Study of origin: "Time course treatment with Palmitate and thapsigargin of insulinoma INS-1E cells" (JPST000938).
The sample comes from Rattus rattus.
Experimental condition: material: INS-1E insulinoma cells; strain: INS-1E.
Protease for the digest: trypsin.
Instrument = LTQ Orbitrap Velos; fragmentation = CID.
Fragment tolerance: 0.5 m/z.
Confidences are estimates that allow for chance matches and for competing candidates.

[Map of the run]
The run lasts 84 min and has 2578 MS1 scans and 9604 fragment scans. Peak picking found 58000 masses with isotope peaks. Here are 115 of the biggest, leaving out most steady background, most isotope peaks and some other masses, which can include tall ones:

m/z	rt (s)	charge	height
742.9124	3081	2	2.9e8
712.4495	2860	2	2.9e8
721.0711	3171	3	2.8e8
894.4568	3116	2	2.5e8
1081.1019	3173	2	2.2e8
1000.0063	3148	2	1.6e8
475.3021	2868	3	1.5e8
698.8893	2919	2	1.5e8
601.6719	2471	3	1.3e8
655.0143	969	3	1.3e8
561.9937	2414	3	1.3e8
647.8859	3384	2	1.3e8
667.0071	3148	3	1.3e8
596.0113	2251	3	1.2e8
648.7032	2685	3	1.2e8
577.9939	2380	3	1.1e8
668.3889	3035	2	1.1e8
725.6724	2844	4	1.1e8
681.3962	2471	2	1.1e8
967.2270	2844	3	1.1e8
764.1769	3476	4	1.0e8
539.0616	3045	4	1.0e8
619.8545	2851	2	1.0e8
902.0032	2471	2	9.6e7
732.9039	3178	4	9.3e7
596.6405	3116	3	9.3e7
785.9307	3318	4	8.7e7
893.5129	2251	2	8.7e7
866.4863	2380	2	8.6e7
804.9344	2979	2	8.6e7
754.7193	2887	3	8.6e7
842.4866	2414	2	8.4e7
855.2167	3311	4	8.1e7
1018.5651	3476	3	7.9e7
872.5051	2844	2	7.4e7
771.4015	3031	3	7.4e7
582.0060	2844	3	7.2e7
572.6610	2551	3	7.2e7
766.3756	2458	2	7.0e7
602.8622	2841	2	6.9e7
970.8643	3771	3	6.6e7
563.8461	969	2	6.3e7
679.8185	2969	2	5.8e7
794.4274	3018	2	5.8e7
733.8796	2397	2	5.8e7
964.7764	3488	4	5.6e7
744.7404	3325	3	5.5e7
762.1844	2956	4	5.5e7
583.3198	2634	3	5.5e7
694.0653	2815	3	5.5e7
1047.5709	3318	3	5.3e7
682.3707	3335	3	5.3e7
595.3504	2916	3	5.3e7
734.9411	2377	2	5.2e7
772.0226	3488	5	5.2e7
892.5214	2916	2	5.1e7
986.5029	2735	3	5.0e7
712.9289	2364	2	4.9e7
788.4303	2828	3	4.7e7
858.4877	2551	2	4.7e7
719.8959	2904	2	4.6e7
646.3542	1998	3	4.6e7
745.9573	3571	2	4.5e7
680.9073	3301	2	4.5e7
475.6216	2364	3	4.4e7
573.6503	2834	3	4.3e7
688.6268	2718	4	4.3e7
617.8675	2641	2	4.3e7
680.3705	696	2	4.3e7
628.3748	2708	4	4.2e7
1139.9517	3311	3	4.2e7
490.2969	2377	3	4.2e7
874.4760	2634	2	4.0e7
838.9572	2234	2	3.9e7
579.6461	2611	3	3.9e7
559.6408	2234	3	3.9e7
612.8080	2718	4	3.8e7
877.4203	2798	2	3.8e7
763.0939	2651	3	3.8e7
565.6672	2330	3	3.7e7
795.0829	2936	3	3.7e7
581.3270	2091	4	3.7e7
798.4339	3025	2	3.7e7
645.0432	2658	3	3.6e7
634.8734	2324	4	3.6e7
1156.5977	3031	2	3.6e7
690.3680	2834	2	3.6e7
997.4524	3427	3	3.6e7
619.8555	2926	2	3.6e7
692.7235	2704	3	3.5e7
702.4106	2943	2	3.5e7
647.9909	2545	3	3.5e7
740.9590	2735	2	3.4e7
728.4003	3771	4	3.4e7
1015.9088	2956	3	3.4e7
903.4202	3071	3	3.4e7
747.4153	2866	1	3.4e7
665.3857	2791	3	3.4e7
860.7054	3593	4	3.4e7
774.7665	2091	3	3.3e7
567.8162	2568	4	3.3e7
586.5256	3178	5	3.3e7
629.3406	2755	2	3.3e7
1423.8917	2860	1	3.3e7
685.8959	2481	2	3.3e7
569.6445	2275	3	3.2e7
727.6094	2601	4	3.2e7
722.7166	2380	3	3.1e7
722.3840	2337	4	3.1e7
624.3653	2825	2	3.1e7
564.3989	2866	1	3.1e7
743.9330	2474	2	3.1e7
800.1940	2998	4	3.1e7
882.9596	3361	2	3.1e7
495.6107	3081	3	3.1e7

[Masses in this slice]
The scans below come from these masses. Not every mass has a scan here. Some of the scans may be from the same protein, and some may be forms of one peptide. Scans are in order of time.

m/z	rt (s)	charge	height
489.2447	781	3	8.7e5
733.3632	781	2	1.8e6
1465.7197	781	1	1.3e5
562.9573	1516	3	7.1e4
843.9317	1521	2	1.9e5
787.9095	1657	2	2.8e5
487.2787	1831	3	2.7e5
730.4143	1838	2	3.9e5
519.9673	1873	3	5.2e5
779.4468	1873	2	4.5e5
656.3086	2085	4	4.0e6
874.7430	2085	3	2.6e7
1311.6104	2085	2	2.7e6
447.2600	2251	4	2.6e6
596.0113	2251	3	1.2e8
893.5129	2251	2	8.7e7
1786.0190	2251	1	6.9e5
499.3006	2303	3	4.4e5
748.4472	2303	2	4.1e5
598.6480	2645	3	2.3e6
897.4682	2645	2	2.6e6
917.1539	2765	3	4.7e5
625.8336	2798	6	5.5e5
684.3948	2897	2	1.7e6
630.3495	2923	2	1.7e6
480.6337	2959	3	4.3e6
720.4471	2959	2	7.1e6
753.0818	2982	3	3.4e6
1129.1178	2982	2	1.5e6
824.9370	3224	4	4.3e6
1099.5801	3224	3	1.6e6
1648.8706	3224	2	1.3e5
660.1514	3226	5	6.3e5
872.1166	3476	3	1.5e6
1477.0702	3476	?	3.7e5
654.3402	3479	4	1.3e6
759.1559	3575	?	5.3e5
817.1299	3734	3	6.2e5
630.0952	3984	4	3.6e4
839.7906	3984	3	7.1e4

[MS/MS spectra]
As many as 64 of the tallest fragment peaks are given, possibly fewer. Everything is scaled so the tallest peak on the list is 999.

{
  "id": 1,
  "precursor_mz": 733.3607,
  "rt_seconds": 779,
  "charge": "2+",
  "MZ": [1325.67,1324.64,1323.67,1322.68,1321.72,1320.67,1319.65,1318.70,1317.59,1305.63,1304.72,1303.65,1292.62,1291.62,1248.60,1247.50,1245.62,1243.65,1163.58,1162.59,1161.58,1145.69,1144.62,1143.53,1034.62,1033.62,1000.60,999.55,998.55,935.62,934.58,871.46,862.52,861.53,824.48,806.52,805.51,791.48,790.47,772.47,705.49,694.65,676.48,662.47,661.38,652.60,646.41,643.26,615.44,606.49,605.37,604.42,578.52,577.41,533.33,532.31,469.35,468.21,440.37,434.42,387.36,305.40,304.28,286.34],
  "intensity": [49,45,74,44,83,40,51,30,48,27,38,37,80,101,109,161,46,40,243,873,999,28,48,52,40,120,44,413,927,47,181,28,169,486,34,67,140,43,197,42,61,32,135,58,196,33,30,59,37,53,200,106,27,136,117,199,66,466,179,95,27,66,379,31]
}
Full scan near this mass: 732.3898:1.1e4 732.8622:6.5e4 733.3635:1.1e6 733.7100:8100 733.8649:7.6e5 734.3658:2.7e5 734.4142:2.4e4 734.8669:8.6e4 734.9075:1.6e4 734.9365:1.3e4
Putative peptide: (itraq8)-YHAEEVEER - firm
Protein: Zinc finger CCHC domain-containing protein 8 (Zcchc8, D3ZUL8, Rattus norvegicus)
Explained peaks: y8 = 998.55, y7 = 861.53, b1 or b5^2 = 468.21, y8 iso1 = 999.55, y2 = 304.28, b2 = 605.37, y4 = 532.31, y6 = 790.47, y5 = 661.38, b5 = 934.58, a1 = 440.37, y7 iso1 = 862.52, b4 = 805.51, a2 = 577.41, b3 = 676.48, b6 = 1033.62, b8 = 1291.62, b8 iso1 = 1292.62, b4 iso1 = 806.52, y5 iso1 = 662.47, b2 iso1 = 606.49, b5 iso1 = 935.62, y6 iso1 = 791.48, y6-H2O = 772.47, b6 iso1 = 1034.62

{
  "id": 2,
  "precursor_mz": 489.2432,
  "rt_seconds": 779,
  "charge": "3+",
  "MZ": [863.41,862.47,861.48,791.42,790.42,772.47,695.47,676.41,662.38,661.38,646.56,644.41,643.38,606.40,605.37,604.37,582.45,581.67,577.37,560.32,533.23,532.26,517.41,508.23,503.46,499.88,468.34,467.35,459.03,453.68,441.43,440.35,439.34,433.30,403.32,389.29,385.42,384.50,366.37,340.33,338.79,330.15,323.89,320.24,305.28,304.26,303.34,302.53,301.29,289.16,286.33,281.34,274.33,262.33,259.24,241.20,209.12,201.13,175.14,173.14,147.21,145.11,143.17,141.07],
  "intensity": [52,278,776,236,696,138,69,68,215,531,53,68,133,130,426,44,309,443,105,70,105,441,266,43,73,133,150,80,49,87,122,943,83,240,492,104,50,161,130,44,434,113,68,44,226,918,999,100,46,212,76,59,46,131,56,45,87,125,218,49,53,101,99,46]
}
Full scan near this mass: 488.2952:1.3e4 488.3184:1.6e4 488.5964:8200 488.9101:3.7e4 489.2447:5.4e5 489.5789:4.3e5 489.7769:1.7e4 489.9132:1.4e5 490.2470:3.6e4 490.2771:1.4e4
The same neutral mass as scan 1, in a different charge state and at about the same time. Recurring here: scan 1's b2, b3, y2, y4, y5, y6 and y7.
Putative peptide: (itraq8)-YHAEEVEER - firm
Protein: Zinc finger CCHC domain-containing protein 8 (Zcchc8, D3ZUL8, Rattus norvegicus)
Explained peaks: b2^2 = 303.34, a1 = 440.35, y2 = 304.26, y7 = 861.48, y6 = 790.42, y5 = 661.38, b4^2 = 403.32, b7^2 = 581.67, y4 = 532.26, b3^2 = 338.79, b2 = 605.37, y7 iso1 = 862.47, b6^2 = 517.41, y3 = 433.30, y6 iso1 = 791.42, y1 = 175.14, y5 iso1 = 662.38, b1 = 468.34, y5-H2O = 643.38, y8^2 = 499.88, b2 iso1 = 606.40, y4 iso1 = 533.23, a2 = 577.37, y5-H2O iso1 = 644.41, b3 = 676.41, b8^2 = 646.56

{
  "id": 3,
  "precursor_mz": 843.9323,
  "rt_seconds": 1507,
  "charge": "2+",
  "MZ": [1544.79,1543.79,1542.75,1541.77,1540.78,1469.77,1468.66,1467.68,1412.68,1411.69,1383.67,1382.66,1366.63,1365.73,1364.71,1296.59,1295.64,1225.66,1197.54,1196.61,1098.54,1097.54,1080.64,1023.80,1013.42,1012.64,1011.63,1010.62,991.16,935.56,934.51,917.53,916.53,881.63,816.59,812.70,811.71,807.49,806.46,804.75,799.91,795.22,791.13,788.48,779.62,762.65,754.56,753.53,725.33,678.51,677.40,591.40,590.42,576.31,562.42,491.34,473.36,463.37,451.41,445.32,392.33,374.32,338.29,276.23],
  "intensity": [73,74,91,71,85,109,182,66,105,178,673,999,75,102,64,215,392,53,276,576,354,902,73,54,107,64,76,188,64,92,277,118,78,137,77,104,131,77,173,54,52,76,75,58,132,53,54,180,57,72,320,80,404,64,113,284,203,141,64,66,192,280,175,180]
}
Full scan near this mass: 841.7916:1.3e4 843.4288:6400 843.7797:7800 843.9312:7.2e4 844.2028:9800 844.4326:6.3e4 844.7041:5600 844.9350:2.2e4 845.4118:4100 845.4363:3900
Putative peptide: (itraq8)-SVVYQETNGETR - firm
Protein: Phosphoribosyl pyrophosphate synthase-associated protein 1 (Prpsap1, Q63468, Rattus norvegicus)
Explained peaks: y9 = 1097.54, y10 = 1196.61, b3 = 590.42, y11 = 1295.64, y9 iso1 = 1098.54, y6 = 677.40, b2 = 491.34, y8 = 934.51, y10 iso1 = 1197.54, y11 iso1 = 1296.59, b2-H2O = 473.36, b1 = 392.33, b6 = 1010.62, b4 = 753.53, y2 = 276.23, b10 = 1411.69, y7 = 806.46, a2 = 463.37, b5 = 881.63, y8-NH3 = 917.53, a3 = 562.42, b10 iso1 = 1412.68, y8 iso1 = 935.56, b3 iso1 = 591.40, y8-H2O = 916.53, y7 iso1 = 807.49, b6 iso1 = 1011.63, y9-NH3 = 1080.64, y6 iso1 = 678.51, y4-NH3 = 445.32, y5 = 576.31, y7-H2O = 788.48, b4 iso1 = 754.56, b8 = 1225.66

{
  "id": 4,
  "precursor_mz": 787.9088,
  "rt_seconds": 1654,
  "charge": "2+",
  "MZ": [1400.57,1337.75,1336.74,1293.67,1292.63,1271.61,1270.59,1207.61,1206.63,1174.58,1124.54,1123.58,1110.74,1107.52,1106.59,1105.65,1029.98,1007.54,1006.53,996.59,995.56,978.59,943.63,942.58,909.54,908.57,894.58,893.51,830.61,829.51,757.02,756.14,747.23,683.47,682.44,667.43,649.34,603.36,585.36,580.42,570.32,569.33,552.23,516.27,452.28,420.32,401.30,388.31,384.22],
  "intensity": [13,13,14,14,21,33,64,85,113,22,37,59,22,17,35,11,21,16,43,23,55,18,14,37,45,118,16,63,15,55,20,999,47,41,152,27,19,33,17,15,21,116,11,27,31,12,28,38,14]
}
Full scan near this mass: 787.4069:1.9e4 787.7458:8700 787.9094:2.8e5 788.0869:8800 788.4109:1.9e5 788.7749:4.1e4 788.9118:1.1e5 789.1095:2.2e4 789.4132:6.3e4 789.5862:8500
Putative peptide: (itraq8)-M(ox)QSPELPAPER - firm
Protein: Scribble planar cell polarity protein (Scrib, A0ABK0LKA1, Rattus norvegicus)
Explained peaks: y6 = 682.44, y8 = 908.57, y5 = 569.33, b5 = 893.51, y10 = 1123.58, y9 = 995.56, y8 iso1 = 909.54, b6 = 1006.53, y6 iso1 = 683.47, y10 iso1 = 1124.54, y10-NH3 = 1106.59, b1 = 452.28, y3 = 401.30, b3 = 667.43, y9 iso1 = 996.59, b8 = 1174.58, y5 iso1 = 570.32, b3-H2O = 649.34, y10-NH3 iso1 = 1107.52, b5 iso1 = 894.58, b6 iso1 = 1007.54, y10-H2O = 1105.65

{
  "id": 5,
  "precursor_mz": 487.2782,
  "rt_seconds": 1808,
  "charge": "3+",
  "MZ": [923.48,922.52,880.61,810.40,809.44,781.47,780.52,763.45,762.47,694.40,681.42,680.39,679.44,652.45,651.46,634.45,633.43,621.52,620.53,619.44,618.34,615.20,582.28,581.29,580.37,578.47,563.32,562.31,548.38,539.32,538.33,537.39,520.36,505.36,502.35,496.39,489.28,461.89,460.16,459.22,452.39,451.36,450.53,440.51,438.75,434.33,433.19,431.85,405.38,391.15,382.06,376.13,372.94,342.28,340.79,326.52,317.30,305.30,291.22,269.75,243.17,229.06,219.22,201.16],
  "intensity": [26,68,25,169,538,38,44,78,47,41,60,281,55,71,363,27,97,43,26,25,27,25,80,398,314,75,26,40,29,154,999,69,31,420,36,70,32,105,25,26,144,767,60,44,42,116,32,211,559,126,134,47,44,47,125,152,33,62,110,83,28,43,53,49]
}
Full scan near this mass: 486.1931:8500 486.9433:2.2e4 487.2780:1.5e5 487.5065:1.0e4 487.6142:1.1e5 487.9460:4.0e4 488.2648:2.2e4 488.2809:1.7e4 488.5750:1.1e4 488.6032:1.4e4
Putative peptide: (itraq8)-EM(ox)VELSK(itraq8) - firm
Protein: Vacuolar protein-sorting-associated protein 36 (Vps36, P0C0A2, Rattus norvegicus)
Explained peaks: y2 = 538.33, y1 = 451.36, b4^2 = 405.38, b4 = 809.44, b6^2 = 505.36, b2 = 581.29, y3 = 651.46, b3 = 680.39, b4 iso1 = 810.40, y2 iso1 = 539.32, y3^2 = 326.52, y1 iso1 = 452.39, y4^2 = 391.15, b3^2 = 340.79, b1 = 434.33, b2^2 = 291.22, b5^2 = 461.89, y3-H2O = 633.43, y2^2 = 269.75, b2 iso1 = 582.28, b5 = 922.52, b3 iso1 = 681.42, y4-H2O = 762.47, y4 = 780.52, y2-H2O = 520.36, b5 iso1 = 923.48

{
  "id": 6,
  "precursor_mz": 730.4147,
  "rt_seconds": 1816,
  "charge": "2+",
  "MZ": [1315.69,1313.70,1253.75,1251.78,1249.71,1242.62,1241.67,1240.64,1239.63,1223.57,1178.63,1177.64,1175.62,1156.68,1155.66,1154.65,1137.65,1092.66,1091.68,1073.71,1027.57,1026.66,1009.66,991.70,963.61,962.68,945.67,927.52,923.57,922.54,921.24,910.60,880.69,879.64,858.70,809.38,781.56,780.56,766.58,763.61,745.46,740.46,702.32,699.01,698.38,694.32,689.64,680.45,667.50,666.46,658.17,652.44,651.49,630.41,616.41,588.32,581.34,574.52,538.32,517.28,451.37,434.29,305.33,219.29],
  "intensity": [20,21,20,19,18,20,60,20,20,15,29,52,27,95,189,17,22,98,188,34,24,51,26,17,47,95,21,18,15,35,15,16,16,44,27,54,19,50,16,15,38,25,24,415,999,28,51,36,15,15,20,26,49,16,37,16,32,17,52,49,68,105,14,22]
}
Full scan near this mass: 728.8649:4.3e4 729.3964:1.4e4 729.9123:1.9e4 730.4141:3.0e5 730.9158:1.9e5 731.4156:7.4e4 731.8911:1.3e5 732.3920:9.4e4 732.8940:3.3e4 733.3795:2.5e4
The same neutral mass as scan 5, in a different charge state and at about the same time. The peaks in common include scan 5's b2, b3, b4, b5, y1, y2, y3 and y4.
Putative peptide: (itraq8)-EM(ox)VELSK(itraq8) - good
Protein: Vacuolar protein-sorting-associated protein 36 (Vps36, P0C0A2, Rattus norvegicus)
Explained peaks: b1 = 434.29, y1 = 451.37, b4 = 809.38, y2 = 538.32, y6 = 1026.66, y4 = 780.56, y3 = 651.49, y5 = 879.64, b3 = 680.45, b5 = 922.54, b2 = 581.34, y6 iso1 = 1027.57, y4 iso1 = 781.56, y5 iso1 = 880.69, b5 iso1 = 923.57

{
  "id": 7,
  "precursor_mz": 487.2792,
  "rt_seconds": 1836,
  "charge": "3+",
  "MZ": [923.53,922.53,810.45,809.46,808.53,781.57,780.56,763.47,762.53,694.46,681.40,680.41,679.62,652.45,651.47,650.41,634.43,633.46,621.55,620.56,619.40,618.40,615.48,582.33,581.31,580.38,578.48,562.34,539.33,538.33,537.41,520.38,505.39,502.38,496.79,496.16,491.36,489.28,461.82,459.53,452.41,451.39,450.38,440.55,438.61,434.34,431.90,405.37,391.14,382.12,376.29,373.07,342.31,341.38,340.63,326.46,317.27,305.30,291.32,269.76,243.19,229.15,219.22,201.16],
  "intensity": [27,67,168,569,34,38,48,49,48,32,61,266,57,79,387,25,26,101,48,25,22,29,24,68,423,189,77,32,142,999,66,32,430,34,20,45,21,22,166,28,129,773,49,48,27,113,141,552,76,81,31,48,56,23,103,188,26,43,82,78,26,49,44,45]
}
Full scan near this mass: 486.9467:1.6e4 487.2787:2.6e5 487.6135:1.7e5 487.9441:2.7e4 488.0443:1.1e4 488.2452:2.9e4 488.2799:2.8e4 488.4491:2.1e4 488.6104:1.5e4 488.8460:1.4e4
Same neutral mass as scan 6, in a different charge state and at about the same time. The peaks in common include that scan's b2, b3, b4, b5, y1, y2, y3 and y4.
Putative peptide: (itraq8)-EM(ox)VELSK(itraq8) - firm
Protein: Vacuolar protein-sorting-associated protein 36 (Vps36, P0C0A2, Rattus norvegicus)
Explained peaks: y2 = 538.33, y1 = 451.39, b4 = 809.46, b4^2 = 405.37, b6^2 = 505.39, b2 = 581.31, y3 = 651.47, b3 = 680.41, y3^2 = 326.46, b4 iso1 = 810.45, b5^2 = 461.82, y2 iso1 = 539.33, y1 iso1 = 452.41, b1 = 434.34, b3^2 = 340.63, y3-H2O = 633.46, b2^2 = 291.32, b2 iso1 = 582.33, b5 = 922.53, b3 iso1 = 681.40, y4 = 780.56, y4-H2O = 762.53, y2-H2O = 520.38, b5 iso1 = 923.53

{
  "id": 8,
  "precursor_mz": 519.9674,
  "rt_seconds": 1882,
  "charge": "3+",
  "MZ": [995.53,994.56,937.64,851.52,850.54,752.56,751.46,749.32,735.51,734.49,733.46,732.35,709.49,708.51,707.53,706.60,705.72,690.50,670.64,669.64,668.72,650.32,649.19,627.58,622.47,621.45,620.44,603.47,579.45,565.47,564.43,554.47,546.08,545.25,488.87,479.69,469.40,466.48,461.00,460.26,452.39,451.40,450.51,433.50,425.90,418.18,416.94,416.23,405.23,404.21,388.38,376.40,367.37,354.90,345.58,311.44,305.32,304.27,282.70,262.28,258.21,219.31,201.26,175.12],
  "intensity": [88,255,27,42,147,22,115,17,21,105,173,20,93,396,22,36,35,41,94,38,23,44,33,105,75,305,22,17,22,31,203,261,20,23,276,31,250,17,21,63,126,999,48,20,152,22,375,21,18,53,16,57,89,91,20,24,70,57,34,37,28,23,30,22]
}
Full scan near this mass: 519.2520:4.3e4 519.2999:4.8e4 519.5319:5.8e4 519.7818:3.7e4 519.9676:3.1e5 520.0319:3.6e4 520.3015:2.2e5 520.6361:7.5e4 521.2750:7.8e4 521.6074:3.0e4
Putative peptide: (itraq8)-SEETVSGLK(itraq8) - firm
Protein: Cleavage and polyadenylation specific factor 1 (Cpsf1, A0A0G2JYV2, Rattus norvegicus)
Explained peaks: y1 = 451.40, y4 = 708.51, b5-H2O^2 = 416.94, y3 = 621.45, b7-H2O^2 = 488.87, b8^2 = 554.47, b7 = 994.56, b6^2 = 469.40, y2 = 564.43, b4-H2O = 733.46, b5^2 = 425.90, b5 = 850.54, y1 iso1 = 452.39, b4 = 751.46, b4-H2O iso1 = 734.49, y4 iso1 = 709.49, y4^2 = 354.90, b4-H2O^2 = 367.37, b7 iso1 = 995.53, b6-H2O^2 = 460.26, b4^2 = 376.40, b3 = 650.32, b5 iso1 = 851.52, y4-H2O = 690.50, y2 iso1 = 565.47, b6 = 937.64, b4 iso1 = 752.56, y3-H2O = 603.47

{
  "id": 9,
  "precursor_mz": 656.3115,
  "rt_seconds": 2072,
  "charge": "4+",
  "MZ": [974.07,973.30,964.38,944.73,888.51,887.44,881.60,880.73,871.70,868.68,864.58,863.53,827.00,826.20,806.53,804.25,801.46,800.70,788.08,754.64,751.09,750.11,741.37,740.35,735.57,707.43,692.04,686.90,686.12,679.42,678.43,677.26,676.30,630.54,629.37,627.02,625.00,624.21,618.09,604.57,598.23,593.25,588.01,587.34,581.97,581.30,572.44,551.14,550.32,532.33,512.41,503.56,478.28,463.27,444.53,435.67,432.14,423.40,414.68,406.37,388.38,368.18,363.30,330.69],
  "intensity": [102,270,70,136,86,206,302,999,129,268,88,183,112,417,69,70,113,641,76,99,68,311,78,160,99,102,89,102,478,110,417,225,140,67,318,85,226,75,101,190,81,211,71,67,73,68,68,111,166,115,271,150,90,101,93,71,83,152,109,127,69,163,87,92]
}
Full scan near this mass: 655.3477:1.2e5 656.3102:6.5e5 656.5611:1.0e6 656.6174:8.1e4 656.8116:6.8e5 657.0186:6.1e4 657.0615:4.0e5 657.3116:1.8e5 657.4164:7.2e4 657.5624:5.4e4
Putative peptide: (itraq8)-TGSQGQC(cam)TQVRVEFM(ox)DDTSR - firm
Protein: Small ribosomal subunit protein eS28 (Rps28, P62859, Rattus norvegicus)
Explained peaks: y14^2 = 880.73, y13^2 = 800.70, y11^2 = 686.12, b4 = 678.43, y12^2 = 750.11, y16^2 = 973.30, b13^2 = 868.68, y5 = 593.25, y7 = 887.44, b6 = 863.53, b3 = 550.32, y6 = 740.35, b10^2 = 676.30, y15^2 = 944.73, b1 = 406.37, b3-H2O = 532.33, b4 iso1 = 679.42, a5 = 707.43, b2 = 463.27, b5 = 735.57, b11^2 = 754.64, y4 = 478.28, b6 iso1 = 864.58, y3 = 363.30, y7 iso1 = 888.51, y6 iso1 = 741.37, b12^2 = 804.25, y14^3 = 587.34

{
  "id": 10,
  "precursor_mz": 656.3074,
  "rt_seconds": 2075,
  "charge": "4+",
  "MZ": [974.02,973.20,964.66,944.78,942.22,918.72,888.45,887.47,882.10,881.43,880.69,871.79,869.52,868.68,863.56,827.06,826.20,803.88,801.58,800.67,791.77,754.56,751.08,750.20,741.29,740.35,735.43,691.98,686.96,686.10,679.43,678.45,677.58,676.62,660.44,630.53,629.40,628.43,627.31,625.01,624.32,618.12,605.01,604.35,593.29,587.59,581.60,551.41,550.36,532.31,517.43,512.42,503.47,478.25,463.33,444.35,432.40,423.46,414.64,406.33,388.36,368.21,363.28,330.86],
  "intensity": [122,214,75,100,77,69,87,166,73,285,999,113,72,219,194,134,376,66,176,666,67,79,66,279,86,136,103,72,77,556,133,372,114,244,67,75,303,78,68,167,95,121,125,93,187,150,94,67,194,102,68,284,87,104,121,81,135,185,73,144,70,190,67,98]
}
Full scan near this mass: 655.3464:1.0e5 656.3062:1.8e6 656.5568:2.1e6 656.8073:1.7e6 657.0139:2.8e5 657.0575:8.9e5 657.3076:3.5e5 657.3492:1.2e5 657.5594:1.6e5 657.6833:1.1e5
The same precursor as scan 9 and at about the same time. Shared peaks include scan 9's y6, y7, y11^2, y12^2, y13^2, y14^2, y15^2 and y16^2.
Putative peptide: (itraq8)-TGSQGQC(cam)TQVRVEFM(ox)DDTSR - firm
Protein: Small ribosomal subunit protein eS28 (Rps28, P62859, Rattus norvegicus)
Explained peaks: y14^2 = 880.69, y13^2 = 800.67, y11^2 = 686.10, b4 = 678.45, y12^2 = 750.20, b10^2 = 676.62, b13^2 = 868.68, y16^2 = 973.20, b3 = 550.36, b6 = 863.56, y5 = 593.29, y7 = 887.47, b1 = 406.33, y6 = 740.35, b4 iso1 = 679.43, b2 = 463.33, y4 = 478.25, b5 = 735.43, y15^2 = 944.78, y7 iso1 = 888.45, y7^2 = 444.35, b11^2 = 754.56, b14^2 = 942.22, y3 = 363.28, b3 iso1 = 551.41, b4-H2O = 660.44, b12^2 = 803.88

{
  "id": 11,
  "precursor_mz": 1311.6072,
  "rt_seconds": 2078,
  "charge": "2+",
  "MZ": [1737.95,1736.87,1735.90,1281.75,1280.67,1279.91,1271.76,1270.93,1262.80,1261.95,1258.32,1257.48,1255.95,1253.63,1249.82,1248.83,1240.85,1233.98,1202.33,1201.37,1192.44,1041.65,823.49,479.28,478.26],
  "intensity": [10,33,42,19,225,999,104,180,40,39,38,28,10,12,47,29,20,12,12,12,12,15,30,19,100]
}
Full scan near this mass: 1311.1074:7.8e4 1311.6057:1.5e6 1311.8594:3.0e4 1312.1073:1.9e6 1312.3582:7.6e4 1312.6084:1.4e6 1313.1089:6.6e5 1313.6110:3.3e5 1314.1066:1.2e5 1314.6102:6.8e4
Putative peptide: (itraq8)-TGSQGQC(cam)TQVRVEFM(ox)DDTSR - tentative
Protein: Small ribosomal subunit protein eS28 (Rps28, P62859, Rattus norvegicus), if the peptide is right
Explained peaks: y4 = 478.26, b13 = 1735.90, b13 iso1 = 1736.87, y4 iso1 = 479.28, y10-H2O = 1253.63

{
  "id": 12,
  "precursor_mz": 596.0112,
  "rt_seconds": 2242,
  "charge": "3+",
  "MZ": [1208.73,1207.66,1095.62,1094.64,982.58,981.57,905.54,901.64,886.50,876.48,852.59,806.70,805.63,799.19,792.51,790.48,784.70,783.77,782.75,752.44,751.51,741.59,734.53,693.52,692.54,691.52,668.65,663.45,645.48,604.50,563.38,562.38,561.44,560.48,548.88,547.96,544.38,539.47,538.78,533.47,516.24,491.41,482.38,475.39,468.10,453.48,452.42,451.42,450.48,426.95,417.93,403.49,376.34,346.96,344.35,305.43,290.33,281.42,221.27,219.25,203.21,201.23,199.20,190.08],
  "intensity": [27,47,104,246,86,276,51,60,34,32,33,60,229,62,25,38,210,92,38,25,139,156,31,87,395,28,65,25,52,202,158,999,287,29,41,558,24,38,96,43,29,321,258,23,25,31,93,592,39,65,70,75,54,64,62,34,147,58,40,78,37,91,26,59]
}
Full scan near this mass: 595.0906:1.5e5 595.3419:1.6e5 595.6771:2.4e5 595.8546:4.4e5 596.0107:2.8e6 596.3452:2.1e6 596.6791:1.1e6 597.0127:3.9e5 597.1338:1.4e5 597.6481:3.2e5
Putative peptide: (ac)-M(ox)EK(itraq8)TELIQK(itraq8) - firm
Protein: 14-3-3 protein theta (Ywhaq, P68255, Rattus norvegicus)
Explained peaks: y2-NH3 = 562.38, y1 = 451.42, b6^2 = 547.96, y3 = 692.54, b5^2 = 491.41, y2-H2O = 561.44, b5 = 981.57, b5-H2O^2 = 482.38, b6 = 1094.64, y4 = 805.63, b7^2 = 604.50, y2-NH3 iso1 = 563.38, y2^2 = 290.33, b3 = 751.51, b6 iso1 = 1095.62, b6-H2O^2 = 538.78, y1 iso1 = 452.42, y3 iso1 = 693.52, b5 iso1 = 982.58, y4^2 = 403.49, b8^2 = 668.65, b4^2 = 426.95, y3^2 = 346.96, y8^2 = 799.19, y4 iso1 = 806.70, b1 = 190.08, b3^2 = 376.34, b7 = 1207.66, b4 = 852.59, b7 iso1 = 1208.73, y5^2 = 468.10, b3 iso1 = 752.44

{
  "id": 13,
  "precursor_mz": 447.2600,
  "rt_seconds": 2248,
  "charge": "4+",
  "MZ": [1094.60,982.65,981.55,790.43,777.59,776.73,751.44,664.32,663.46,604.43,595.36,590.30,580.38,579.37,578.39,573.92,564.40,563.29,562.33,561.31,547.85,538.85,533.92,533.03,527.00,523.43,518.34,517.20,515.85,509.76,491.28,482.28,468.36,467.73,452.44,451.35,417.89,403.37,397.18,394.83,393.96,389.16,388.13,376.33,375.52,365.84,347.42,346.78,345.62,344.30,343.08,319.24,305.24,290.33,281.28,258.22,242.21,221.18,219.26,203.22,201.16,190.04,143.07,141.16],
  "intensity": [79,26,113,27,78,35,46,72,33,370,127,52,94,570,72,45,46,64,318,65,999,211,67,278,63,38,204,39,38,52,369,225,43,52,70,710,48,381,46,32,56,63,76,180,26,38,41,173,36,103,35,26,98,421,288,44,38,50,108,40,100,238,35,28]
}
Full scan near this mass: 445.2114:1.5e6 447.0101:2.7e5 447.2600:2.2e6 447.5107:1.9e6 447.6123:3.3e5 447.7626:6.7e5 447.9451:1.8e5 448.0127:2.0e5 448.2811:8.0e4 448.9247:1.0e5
The same neutral mass as scan 12, in a different charge state and at about the same time. The peaks in common include that scan's b6, b6^2, b7^2, y1, y2^2, y3^2, y4^2 and y5^2.
Putative peptide: (ac)-M(ox)EK(itraq8)TELIQK(itraq8) - firm
Protein: 14-3-3 protein theta (Ywhaq, P68255, Rattus norvegicus)
Explained peaks: b6^2 = 547.85, y1 = 451.35, y2 = 579.37, y2^2 = 290.33, y4^2 = 403.37, b7^2 = 604.43, b5^2 = 491.28, y2-NH3 = 562.33, y8^3 = 533.03, b1 = 190.04, b5-H2O^2 = 482.28, b6-H2O^2 = 538.85, y6^2 = 518.34, b3^2 = 376.33, y3^2 = 346.78, b7-H2O^2 = 595.36, b5 = 981.55, y2 iso1 = 580.38, b6 = 1094.60, y1 iso1 = 452.44, y2-NH3 iso1 = 563.29, y5^2 = 467.73, b3 = 751.44, b5 iso1 = 982.65, b2 = 319.24

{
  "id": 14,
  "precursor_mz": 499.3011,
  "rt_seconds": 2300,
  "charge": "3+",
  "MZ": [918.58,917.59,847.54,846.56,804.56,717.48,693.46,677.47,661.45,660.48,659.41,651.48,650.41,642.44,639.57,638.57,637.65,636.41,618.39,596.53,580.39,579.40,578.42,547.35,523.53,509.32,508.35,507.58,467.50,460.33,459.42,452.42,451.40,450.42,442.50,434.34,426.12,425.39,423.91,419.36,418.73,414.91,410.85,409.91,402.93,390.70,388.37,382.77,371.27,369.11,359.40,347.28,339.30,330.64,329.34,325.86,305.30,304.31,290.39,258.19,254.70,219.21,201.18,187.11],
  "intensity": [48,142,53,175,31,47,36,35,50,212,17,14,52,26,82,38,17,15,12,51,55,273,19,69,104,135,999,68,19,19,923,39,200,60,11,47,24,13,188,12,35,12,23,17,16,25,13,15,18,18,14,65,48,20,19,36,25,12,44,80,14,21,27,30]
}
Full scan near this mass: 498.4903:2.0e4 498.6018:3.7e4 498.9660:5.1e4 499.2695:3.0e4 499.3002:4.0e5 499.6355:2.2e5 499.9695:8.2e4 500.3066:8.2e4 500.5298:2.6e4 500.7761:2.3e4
Putative peptide: (itraq8)-ELIGEAAGK(itraq8) - firm
Protein: Argininosuccinate lyase (Asl, P20673, Rattus norvegicus)
Explained peaks: y2 = 508.35, b6^2 = 459.42, y3 = 579.40, b3 = 660.48, y1 = 451.40, b5^2 = 423.91, b5 = 846.56, b6 = 917.59, y2 iso1 = 509.32, b8^2 = 523.53, b2 = 547.35, b6-H2O^2 = 450.42, y3 iso1 = 580.39, b5 iso1 = 847.54, y4 = 650.41, b3 iso1 = 661.45, b6 iso1 = 918.58, b4 = 717.48, y1 iso1 = 452.42, y4^2 = 325.86, y6^2 = 418.73, b3-H2O = 642.44, y4 iso1 = 651.48

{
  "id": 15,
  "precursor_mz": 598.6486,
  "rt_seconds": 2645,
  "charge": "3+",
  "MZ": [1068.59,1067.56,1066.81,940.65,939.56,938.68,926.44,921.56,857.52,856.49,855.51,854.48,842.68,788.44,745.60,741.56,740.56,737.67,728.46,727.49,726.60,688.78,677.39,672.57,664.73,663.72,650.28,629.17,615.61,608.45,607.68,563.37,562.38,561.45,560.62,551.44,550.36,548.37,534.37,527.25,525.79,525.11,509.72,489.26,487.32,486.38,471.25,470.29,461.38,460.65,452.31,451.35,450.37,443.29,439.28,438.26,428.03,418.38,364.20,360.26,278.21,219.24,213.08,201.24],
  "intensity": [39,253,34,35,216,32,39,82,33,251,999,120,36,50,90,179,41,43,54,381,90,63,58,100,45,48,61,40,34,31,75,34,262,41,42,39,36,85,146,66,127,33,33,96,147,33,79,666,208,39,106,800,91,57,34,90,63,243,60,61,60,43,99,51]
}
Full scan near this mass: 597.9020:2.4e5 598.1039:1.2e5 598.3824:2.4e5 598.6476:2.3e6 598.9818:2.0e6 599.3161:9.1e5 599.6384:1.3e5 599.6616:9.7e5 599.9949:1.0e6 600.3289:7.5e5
Putative peptide: (itraq8)-LC(cam)YNPDFEK(itraq8) - firm
Protein: Glutathione S-transferase Mu 7 (Gstm7, P08009, Rattus norvegicus) (or a close relative)
Explained peaks: b4 = 855.51, y1 = 451.35, y5^2 = 470.29, y3 = 727.49, y2-H2O = 562.38, b6 = 1067.56, b4 iso1 = 856.49, b1 = 418.38, y5 = 939.56, y5-H2O^2 = 461.38, b3 = 741.56, b6^2 = 534.37, y1 iso1 = 452.31, b8^2 = 672.57, y5-H2O = 921.56, y6^2 = 527.25, y3 iso1 = 728.46, b6 iso1 = 1068.59, a2 = 550.36, y5 iso1 = 940.65

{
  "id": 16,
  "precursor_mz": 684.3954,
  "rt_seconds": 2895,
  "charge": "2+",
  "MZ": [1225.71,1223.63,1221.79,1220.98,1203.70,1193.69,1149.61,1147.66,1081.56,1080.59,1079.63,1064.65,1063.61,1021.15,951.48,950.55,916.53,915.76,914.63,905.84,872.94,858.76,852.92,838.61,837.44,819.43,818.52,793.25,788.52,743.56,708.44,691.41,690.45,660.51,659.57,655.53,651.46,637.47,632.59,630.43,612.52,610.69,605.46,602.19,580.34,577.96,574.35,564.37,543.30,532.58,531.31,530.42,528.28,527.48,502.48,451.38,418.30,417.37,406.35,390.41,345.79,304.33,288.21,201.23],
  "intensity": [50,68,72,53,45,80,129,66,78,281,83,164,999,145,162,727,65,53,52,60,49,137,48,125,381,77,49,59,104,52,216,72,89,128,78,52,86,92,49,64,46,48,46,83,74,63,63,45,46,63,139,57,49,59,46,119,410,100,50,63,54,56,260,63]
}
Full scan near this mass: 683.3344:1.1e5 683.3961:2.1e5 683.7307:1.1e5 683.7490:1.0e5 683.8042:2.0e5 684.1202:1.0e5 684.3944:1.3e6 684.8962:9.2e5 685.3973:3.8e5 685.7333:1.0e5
Putative peptide: (itraq8)-LIEQYELR - firm
Protein: Taxilin alpha (Txlna, B2GV14, Rattus norvegicus)
Explained peaks: b6-NH3 = 1063.61, y7 = 950.55, b1 = 418.30, y6 = 837.44, b6 = 1080.59, y2 = 288.21, y5 = 708.44, b6-NH3 iso1 = 1064.65, b2 = 531.31, b3 = 660.51, y6 iso1 = 838.61, b4 = 788.52, y3 = 417.37, y5-H2O = 690.45, b7 = 1193.69, b6 iso1 = 1081.56, y6-H2O = 819.43, y4 = 580.34, a1 = 390.41, a3 = 632.59

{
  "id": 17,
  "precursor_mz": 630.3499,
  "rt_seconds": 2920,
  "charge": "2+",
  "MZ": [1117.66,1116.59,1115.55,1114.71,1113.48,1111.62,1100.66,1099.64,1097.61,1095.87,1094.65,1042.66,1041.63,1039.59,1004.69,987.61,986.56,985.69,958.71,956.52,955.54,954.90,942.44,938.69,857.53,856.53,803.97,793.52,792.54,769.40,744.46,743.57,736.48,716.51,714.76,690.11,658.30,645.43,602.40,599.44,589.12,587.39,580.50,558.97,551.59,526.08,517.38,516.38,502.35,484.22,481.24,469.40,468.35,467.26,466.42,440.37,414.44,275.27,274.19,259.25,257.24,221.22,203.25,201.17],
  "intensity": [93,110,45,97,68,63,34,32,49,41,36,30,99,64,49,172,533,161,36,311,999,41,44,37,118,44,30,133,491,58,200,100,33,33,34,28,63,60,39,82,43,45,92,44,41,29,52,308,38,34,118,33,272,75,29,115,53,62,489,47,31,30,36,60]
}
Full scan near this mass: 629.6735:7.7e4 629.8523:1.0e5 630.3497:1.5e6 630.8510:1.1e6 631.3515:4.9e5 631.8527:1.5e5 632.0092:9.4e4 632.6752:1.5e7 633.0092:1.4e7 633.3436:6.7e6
Putative peptide: (itraq8)-YFELEVR - fair
Protein: Scribble planar cell polarity protein (Scrib, A0ABK0LKA1, Rattus norvegicus), if the peptide is right
Explained peaks: b5 = 986.56, y6 = 792.54, y2 = 274.19, y4 = 516.38, b1 = 468.35, b3 = 744.46, b5 iso1 = 987.61, y6 iso1 = 793.52, b4 = 857.53, a1 = 440.37, y5 = 645.43, y4 iso1 = 517.38, a2 = 587.39, b1 iso1 = 469.40, a3 = 716.51, y2-NH3 = 257.24

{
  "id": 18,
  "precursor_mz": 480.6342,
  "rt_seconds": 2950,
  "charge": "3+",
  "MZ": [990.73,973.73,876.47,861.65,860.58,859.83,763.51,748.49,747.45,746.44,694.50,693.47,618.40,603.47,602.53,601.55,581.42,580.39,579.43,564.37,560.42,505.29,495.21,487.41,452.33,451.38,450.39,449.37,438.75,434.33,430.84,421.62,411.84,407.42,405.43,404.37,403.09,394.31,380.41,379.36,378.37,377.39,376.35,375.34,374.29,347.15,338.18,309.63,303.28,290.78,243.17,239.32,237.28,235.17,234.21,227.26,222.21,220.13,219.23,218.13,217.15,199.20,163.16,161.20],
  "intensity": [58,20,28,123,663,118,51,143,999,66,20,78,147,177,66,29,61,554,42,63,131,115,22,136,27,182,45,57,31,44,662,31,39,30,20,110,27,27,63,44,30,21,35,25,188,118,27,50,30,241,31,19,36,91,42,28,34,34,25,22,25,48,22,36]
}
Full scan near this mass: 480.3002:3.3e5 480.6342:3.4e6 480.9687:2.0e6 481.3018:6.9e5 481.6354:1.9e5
Putative peptide: (itraq8)-VTLEELK(itraq8) - good
Protein: Calcium-binding protein 8 (Caln1, Q06BI3, Rattus norvegicus)
Explained peaks: b4 = 747.45, b4^2 = 374.29, y1 = 451.38, b3 = 618.40, b4 iso1 = 748.49, b2-H2O = 487.41, y3^2 = 347.15, b2 = 505.29, b1 = 404.37, y3 = 693.47, y2 = 564.37, y1-NH3 = 434.33, y4^2 = 411.84, a1 = 376.35, b5^2 = 438.75, b5 = 876.47, y1 iso1 = 452.33, y3 iso1 = 694.50, b1 iso1 = 405.43

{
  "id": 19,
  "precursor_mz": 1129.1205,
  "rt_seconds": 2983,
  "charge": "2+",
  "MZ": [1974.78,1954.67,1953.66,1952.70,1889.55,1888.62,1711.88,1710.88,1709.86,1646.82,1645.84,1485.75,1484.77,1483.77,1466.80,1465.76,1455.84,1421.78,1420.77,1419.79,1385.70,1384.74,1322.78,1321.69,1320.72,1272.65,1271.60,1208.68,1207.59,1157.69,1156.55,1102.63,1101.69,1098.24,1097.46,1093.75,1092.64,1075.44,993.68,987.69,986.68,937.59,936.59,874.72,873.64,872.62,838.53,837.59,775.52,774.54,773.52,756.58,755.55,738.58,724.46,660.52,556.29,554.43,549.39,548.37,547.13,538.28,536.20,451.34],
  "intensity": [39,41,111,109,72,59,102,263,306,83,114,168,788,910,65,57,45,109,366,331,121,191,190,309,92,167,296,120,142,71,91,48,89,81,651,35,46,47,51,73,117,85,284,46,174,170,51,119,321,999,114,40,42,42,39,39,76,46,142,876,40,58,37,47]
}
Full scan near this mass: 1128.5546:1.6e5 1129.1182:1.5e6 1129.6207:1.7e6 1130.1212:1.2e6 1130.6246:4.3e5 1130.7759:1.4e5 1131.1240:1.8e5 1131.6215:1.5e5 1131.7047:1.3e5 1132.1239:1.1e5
Putative peptide: (itraq8)-GM(ox)NTLVGYDLVPEPK(itraq8) - firm
Protein: Cytochrome c oxidase subunit 5A, mitochondrial (Cox5a, P11240, Rattus norvegicus)
Explained peaks: y4 = 774.54, b11 = 1483.77, y2 = 548.37, b11 iso1 = 1484.77, y10 = 1420.77, y4 iso1 = 775.52, y9 = 1321.69, b13 = 1709.86, b9 = 1271.60, b6 = 936.59, b13 iso1 = 1710.88, b10 = 1384.74, y9 iso1 = 1322.78, y5 = 873.64, b9 iso1 = 1272.65, y2 iso1 = 549.39, b10 iso1 = 1385.70, b5 = 837.59, y6 = 986.68, y10 iso1 = 1421.78, b8 = 1156.55, y7 = 1101.69, b6 iso1 = 937.59, y6 iso1 = 987.69, b8 iso1 = 1157.69, b11-NH3 = 1466.80, b11-H2O = 1465.76, b7 = 993.68, b5 iso1 = 838.53, y7 iso1 = 1102.63, y1 = 451.34, y5 iso1 = 874.72, a11 = 1455.84, y3-NH3 = 660.52, b4 = 724.46

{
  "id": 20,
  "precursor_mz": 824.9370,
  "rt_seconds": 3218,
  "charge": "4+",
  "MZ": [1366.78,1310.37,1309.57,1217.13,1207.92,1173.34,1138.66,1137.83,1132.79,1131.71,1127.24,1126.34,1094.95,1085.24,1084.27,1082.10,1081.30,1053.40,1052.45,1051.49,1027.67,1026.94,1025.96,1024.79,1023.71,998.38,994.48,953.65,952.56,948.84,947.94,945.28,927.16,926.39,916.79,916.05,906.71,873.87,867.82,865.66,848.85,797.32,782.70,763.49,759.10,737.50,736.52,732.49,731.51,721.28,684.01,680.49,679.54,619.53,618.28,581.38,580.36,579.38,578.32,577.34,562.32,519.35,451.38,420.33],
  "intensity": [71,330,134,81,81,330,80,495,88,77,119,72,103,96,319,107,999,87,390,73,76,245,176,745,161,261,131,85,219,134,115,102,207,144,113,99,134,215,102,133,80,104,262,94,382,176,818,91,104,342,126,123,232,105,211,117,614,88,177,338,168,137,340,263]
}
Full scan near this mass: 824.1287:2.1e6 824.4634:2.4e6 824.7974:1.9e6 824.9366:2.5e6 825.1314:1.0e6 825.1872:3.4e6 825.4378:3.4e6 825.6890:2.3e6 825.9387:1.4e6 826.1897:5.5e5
Putative peptide: (itraq8)-ARIPFYGSYTEM(ox)DPVIIASEGVEK(itraq8) - firm
Protein: Signal recognition particle subunit SRP54 (Srp54, Q6AYB5, Rattus norvegicus)
Explained peaks: b16^2 = 1081.30, y4 = 736.52, b15^2 = 1024.79, y2 = 580.36, b17^2 = 1137.83, y1 = 451.38, b18^2 = 1173.34, y3 = 679.54, y6 = 952.56, y4 iso1 = 737.50, y7 = 1023.71, b13^2 = 926.39, b21^2 = 1309.57, y5 = 865.66, y2 iso1 = 581.38, y6 iso1 = 953.65, b19^2 = 1217.13, y16^2 = 1051.49

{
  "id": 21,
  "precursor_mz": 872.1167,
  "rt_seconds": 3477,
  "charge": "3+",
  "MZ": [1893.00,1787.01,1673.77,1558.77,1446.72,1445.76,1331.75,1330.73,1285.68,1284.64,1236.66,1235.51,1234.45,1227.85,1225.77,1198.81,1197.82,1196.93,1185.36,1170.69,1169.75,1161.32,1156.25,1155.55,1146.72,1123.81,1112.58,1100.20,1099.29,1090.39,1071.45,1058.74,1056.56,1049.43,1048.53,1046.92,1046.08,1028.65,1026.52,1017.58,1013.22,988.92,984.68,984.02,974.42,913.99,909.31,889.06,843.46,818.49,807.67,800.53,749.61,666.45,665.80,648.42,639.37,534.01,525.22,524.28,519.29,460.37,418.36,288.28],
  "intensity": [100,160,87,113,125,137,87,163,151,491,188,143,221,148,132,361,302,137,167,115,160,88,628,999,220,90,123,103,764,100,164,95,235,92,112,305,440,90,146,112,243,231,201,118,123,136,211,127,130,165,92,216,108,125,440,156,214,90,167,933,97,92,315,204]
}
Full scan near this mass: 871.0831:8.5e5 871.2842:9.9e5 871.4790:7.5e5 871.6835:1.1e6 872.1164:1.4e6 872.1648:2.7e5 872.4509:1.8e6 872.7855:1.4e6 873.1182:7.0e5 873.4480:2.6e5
Putative peptide: (itraq8)-LTETC(cam)FLDC(cam)VK(itraq8)DFTTR - firm
Protein: Mitochondrial import inner membrane translocase subunit Tim9 (Timm9, Q9WV97, Rattus norvegicus)
Explained peaks: y4 = 524.28, y15^2 = 1099.29, b8 = 1284.64, b12^2 = 1046.08, y8^2 = 665.80, b1 = 418.36, b6 = 1056.56, b11^2 = 988.92, y5 = 639.37, y4 iso1 = 525.22, y8 = 1330.73, b7 = 1169.75, b3 = 648.42, b8 iso1 = 1285.68, y9 = 1445.76, y9 iso1 = 1446.72, y13^2 = 984.02, y7 = 1170.69, y10 = 1558.77, y14^2 = 1048.53, b2 = 519.29, b14-H2O^2 = 1161.32, y8 iso1 = 1331.75

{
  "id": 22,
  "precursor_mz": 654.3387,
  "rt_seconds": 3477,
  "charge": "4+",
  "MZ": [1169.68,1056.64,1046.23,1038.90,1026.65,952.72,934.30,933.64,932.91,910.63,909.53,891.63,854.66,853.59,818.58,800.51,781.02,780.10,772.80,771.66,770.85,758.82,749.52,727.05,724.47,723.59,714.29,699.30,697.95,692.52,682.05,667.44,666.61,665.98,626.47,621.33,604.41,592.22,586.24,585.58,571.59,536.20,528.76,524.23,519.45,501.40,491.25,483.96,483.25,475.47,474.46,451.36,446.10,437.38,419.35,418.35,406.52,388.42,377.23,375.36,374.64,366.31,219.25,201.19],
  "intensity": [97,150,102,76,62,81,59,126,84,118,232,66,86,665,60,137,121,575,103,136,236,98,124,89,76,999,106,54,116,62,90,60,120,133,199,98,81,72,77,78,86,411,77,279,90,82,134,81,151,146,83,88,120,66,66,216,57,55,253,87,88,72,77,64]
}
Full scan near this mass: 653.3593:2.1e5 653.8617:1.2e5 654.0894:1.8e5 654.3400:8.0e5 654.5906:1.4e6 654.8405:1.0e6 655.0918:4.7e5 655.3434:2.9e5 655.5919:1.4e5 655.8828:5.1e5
Same neutral mass as scan 21, in a different charge state and at about the same time. Shared peaks include scan 21's b1, b2, b6, b7, b12^2, y4 and y8^2.
Putative peptide: (itraq8)-LTETC(cam)FLDC(cam)VK(itraq8)DFTTR - firm
Protein: Mitochondrial import inner membrane translocase subunit Tim9 (Timm9, Q9WV97, Rattus norvegicus)
Explained peaks: y9^2 = 723.59, y11^2 = 853.59, y10^2 = 780.10, y6^2 = 536.20, y4 = 524.23, y3 = 377.23, b5 = 909.53, b1 = 418.35, b6 = 1056.64, y8^2 = 665.98, y12^2 = 933.64, b4 = 749.52, b5 iso1 = 910.63, b12^2 = 1046.23, y5-H2O = 621.33, b7 = 1169.68, b2 = 519.45, b2-H2O = 501.40, b5-H2O = 891.63, b1 iso1 = 419.35

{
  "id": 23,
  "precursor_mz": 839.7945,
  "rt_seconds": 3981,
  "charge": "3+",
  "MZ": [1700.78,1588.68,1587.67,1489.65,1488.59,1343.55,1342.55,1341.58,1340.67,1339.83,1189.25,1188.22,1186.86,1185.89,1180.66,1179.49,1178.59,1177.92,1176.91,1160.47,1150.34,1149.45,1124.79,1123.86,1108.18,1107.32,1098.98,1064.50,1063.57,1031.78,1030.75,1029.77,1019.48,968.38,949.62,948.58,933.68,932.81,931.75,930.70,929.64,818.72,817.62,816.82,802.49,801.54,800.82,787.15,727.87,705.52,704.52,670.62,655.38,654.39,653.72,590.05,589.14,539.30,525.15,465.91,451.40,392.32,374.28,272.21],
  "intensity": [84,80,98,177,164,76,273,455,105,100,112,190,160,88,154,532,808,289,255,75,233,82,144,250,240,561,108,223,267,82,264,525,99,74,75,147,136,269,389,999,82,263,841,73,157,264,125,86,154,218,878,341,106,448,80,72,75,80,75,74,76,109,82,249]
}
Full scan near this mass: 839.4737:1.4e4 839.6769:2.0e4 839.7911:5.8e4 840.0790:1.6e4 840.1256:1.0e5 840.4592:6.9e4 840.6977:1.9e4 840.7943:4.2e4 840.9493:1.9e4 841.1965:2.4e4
Putative peptide: (itraq8)-SFDFFDDYFVLLK(itraq8)PR - firm
Protein: Sterile alpha motif domain containing 9 (Samd9, A0A0G2JVW6, Rattus norvegicus)
Explained peaks: y5 = 930.70, y3 = 704.52, y4 = 817.62, b7 = 1178.59, b7 iso1 = 1179.49, y6 = 1029.77, b8 = 1341.58, b3 = 654.39, y5 iso1 = 931.75, y8^2 = 670.62, b8 iso1 = 1342.55, b6 or y14^2 = 1063.57, b4 = 801.54, y6 iso1 = 1030.75, y4 iso1 = 818.72, y7 = 1176.91, b13^2 = 1123.86, y2 = 272.21, y3 iso1 = 705.52, b9 iso1 = 1489.65, b9 = 1488.59, b4 iso1 = 802.49, y9^2 = 727.87, b5 = 948.58, b1 = 392.32, b3 iso1 = 655.38, y8 iso1 = 1340.67, y8 = 1339.83, b10 = 1587.67, b11 = 1700.78, b2 = 539.30, b10 iso1 = 1588.68, b7-H2O = 1160.47, b5 iso1 = 949.62, y7^2 = 589.14, y5^2 = 465.91

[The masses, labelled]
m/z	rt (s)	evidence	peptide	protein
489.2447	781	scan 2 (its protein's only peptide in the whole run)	(itraq8)-YHAEEVEER	Zcchc8 (rests on one peptide)
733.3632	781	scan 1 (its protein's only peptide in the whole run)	(itraq8)-YHAEEVEER	Zcchc8 (rests on one peptide)
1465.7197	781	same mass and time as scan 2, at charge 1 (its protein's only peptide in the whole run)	(itraq8)-YHAEEVEER	Zcchc8 (rests on one peptide)
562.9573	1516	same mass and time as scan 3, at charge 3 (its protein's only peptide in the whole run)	(itraq8)-SVVYQETNGETR	Prpsap1 (rests on one peptide)
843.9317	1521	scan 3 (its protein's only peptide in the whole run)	(itraq8)-SVVYQETNGETR	Prpsap1 (rests on one peptide)
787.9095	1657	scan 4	(itraq8)-M(ox)QSPELPAPER	Scrib
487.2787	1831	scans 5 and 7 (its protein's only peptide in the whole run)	(itraq8)-EM(ox)VELSK(itraq8)	Vps36 (rests on one peptide)
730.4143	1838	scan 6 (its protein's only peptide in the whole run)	(itraq8)-EM(ox)VELSK(itraq8)	Vps36 (rests on one peptide)
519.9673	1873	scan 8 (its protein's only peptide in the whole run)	(itraq8)-SEETVSGLK(itraq8)	Cpsf1 (rests on one peptide)
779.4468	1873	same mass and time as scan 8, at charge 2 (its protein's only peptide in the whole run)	(itraq8)-SEETVSGLK(itraq8)	Cpsf1 (rests on one peptide)
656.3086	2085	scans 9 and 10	(itraq8)-TGSQGQC(cam)TQVRVEFM(ox)DDTSR	Rps28
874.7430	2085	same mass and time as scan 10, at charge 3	(itraq8)-TGSQGQC(cam)TQVRVEFM(ox)DDTSR	Rps28
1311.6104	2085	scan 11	(itraq8)-TGSQGQC(cam)TQVRVEFM(ox)DDTSR (uncertain)	Rps28, if the peptide is right
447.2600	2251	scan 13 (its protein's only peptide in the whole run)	(ac)-M(ox)EK(itraq8)TELIQK(itraq8)	Ywhaq (rests on one peptide)
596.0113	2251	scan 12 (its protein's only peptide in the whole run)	(ac)-M(ox)EK(itraq8)TELIQK(itraq8)	Ywhaq (rests on one peptide)
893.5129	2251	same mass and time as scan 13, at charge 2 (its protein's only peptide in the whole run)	(ac)-M(ox)EK(itraq8)TELIQK(itraq8)	Ywhaq (rests on one peptide)
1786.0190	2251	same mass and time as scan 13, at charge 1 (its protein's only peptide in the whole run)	(ac)-M(ox)EK(itraq8)TELIQK(itraq8)	Ywhaq (rests on one peptide)
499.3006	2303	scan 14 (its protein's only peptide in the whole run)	(itraq8)-ELIGEAAGK(itraq8)	Asl (rests on one peptide)
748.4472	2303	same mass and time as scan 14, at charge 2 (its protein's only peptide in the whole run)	(itraq8)-ELIGEAAGK(itraq8)	Asl (rests on one peptide)
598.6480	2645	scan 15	(itraq8)-LC(cam)YNPDFEK(itraq8)	Gstm7 (or a close relative)
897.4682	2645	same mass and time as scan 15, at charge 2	(itraq8)-LC(cam)YNPDFEK(itraq8)	Gstm7 (or a close relative)
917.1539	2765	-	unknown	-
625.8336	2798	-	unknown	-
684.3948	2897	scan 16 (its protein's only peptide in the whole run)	(itraq8)-LIEQYELR	Txlna (rests on one peptide)
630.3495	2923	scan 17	(itraq8)-YFELEVR (uncertain)	Scrib, if the peptide is right
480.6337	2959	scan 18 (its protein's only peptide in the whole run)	(itraq8)-VTLEELK(itraq8)	Caln1 (rests on one peptide)
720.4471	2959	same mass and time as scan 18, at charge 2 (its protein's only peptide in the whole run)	(itraq8)-VTLEELK(itraq8)	Caln1 (rests on one peptide)
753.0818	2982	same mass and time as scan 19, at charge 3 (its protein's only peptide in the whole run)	(itraq8)-GM(ox)NTLVGYDLVPEPK(itraq8)	Cox5a (rests on one peptide)
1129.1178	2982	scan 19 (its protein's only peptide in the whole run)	(itraq8)-GM(ox)NTLVGYDLVPEPK(itraq8)	Cox5a (rests on one peptide)
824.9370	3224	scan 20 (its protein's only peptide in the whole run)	(itraq8)-ARIPFYGSYTEM(ox)DPVIIASEGVEK(itraq8)	Srp54 (rests on one peptide)
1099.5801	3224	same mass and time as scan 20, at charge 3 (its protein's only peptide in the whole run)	(itraq8)-ARIPFYGSYTEM(ox)DPVIIASEGVEK(itraq8)	Srp54 (rests on one peptide)
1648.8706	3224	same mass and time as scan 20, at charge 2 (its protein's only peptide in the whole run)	(itraq8)-ARIPFYGSYTEM(ox)DPVIIASEGVEK(itraq8)	Srp54 (rests on one peptide)
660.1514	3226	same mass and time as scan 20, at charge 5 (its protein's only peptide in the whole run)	(itraq8)-ARIPFYGSYTEM(ox)DPVIIASEGVEK(itraq8)	Srp54 (rests on one peptide)
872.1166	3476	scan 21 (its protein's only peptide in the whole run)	(itraq8)-LTETC(cam)FLDC(cam)VK(itraq8)DFTTR	Timm9 (rests on one peptide)
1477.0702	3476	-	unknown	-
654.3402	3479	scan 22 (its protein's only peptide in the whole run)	(itraq8)-LTETC(cam)FLDC(cam)VK(itraq8)DFTTR	Timm9 (rests on one peptide)
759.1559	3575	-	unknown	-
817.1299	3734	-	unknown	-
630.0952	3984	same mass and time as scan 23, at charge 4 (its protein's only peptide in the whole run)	(itraq8)-SFDFFDDYFVLLK(itraq8)PR	Samd9 (rests on one peptide)
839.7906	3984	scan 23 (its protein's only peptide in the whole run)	(itraq8)-SFDFFDDYFVLLK(itraq8)PR	Samd9 (rests on one peptide)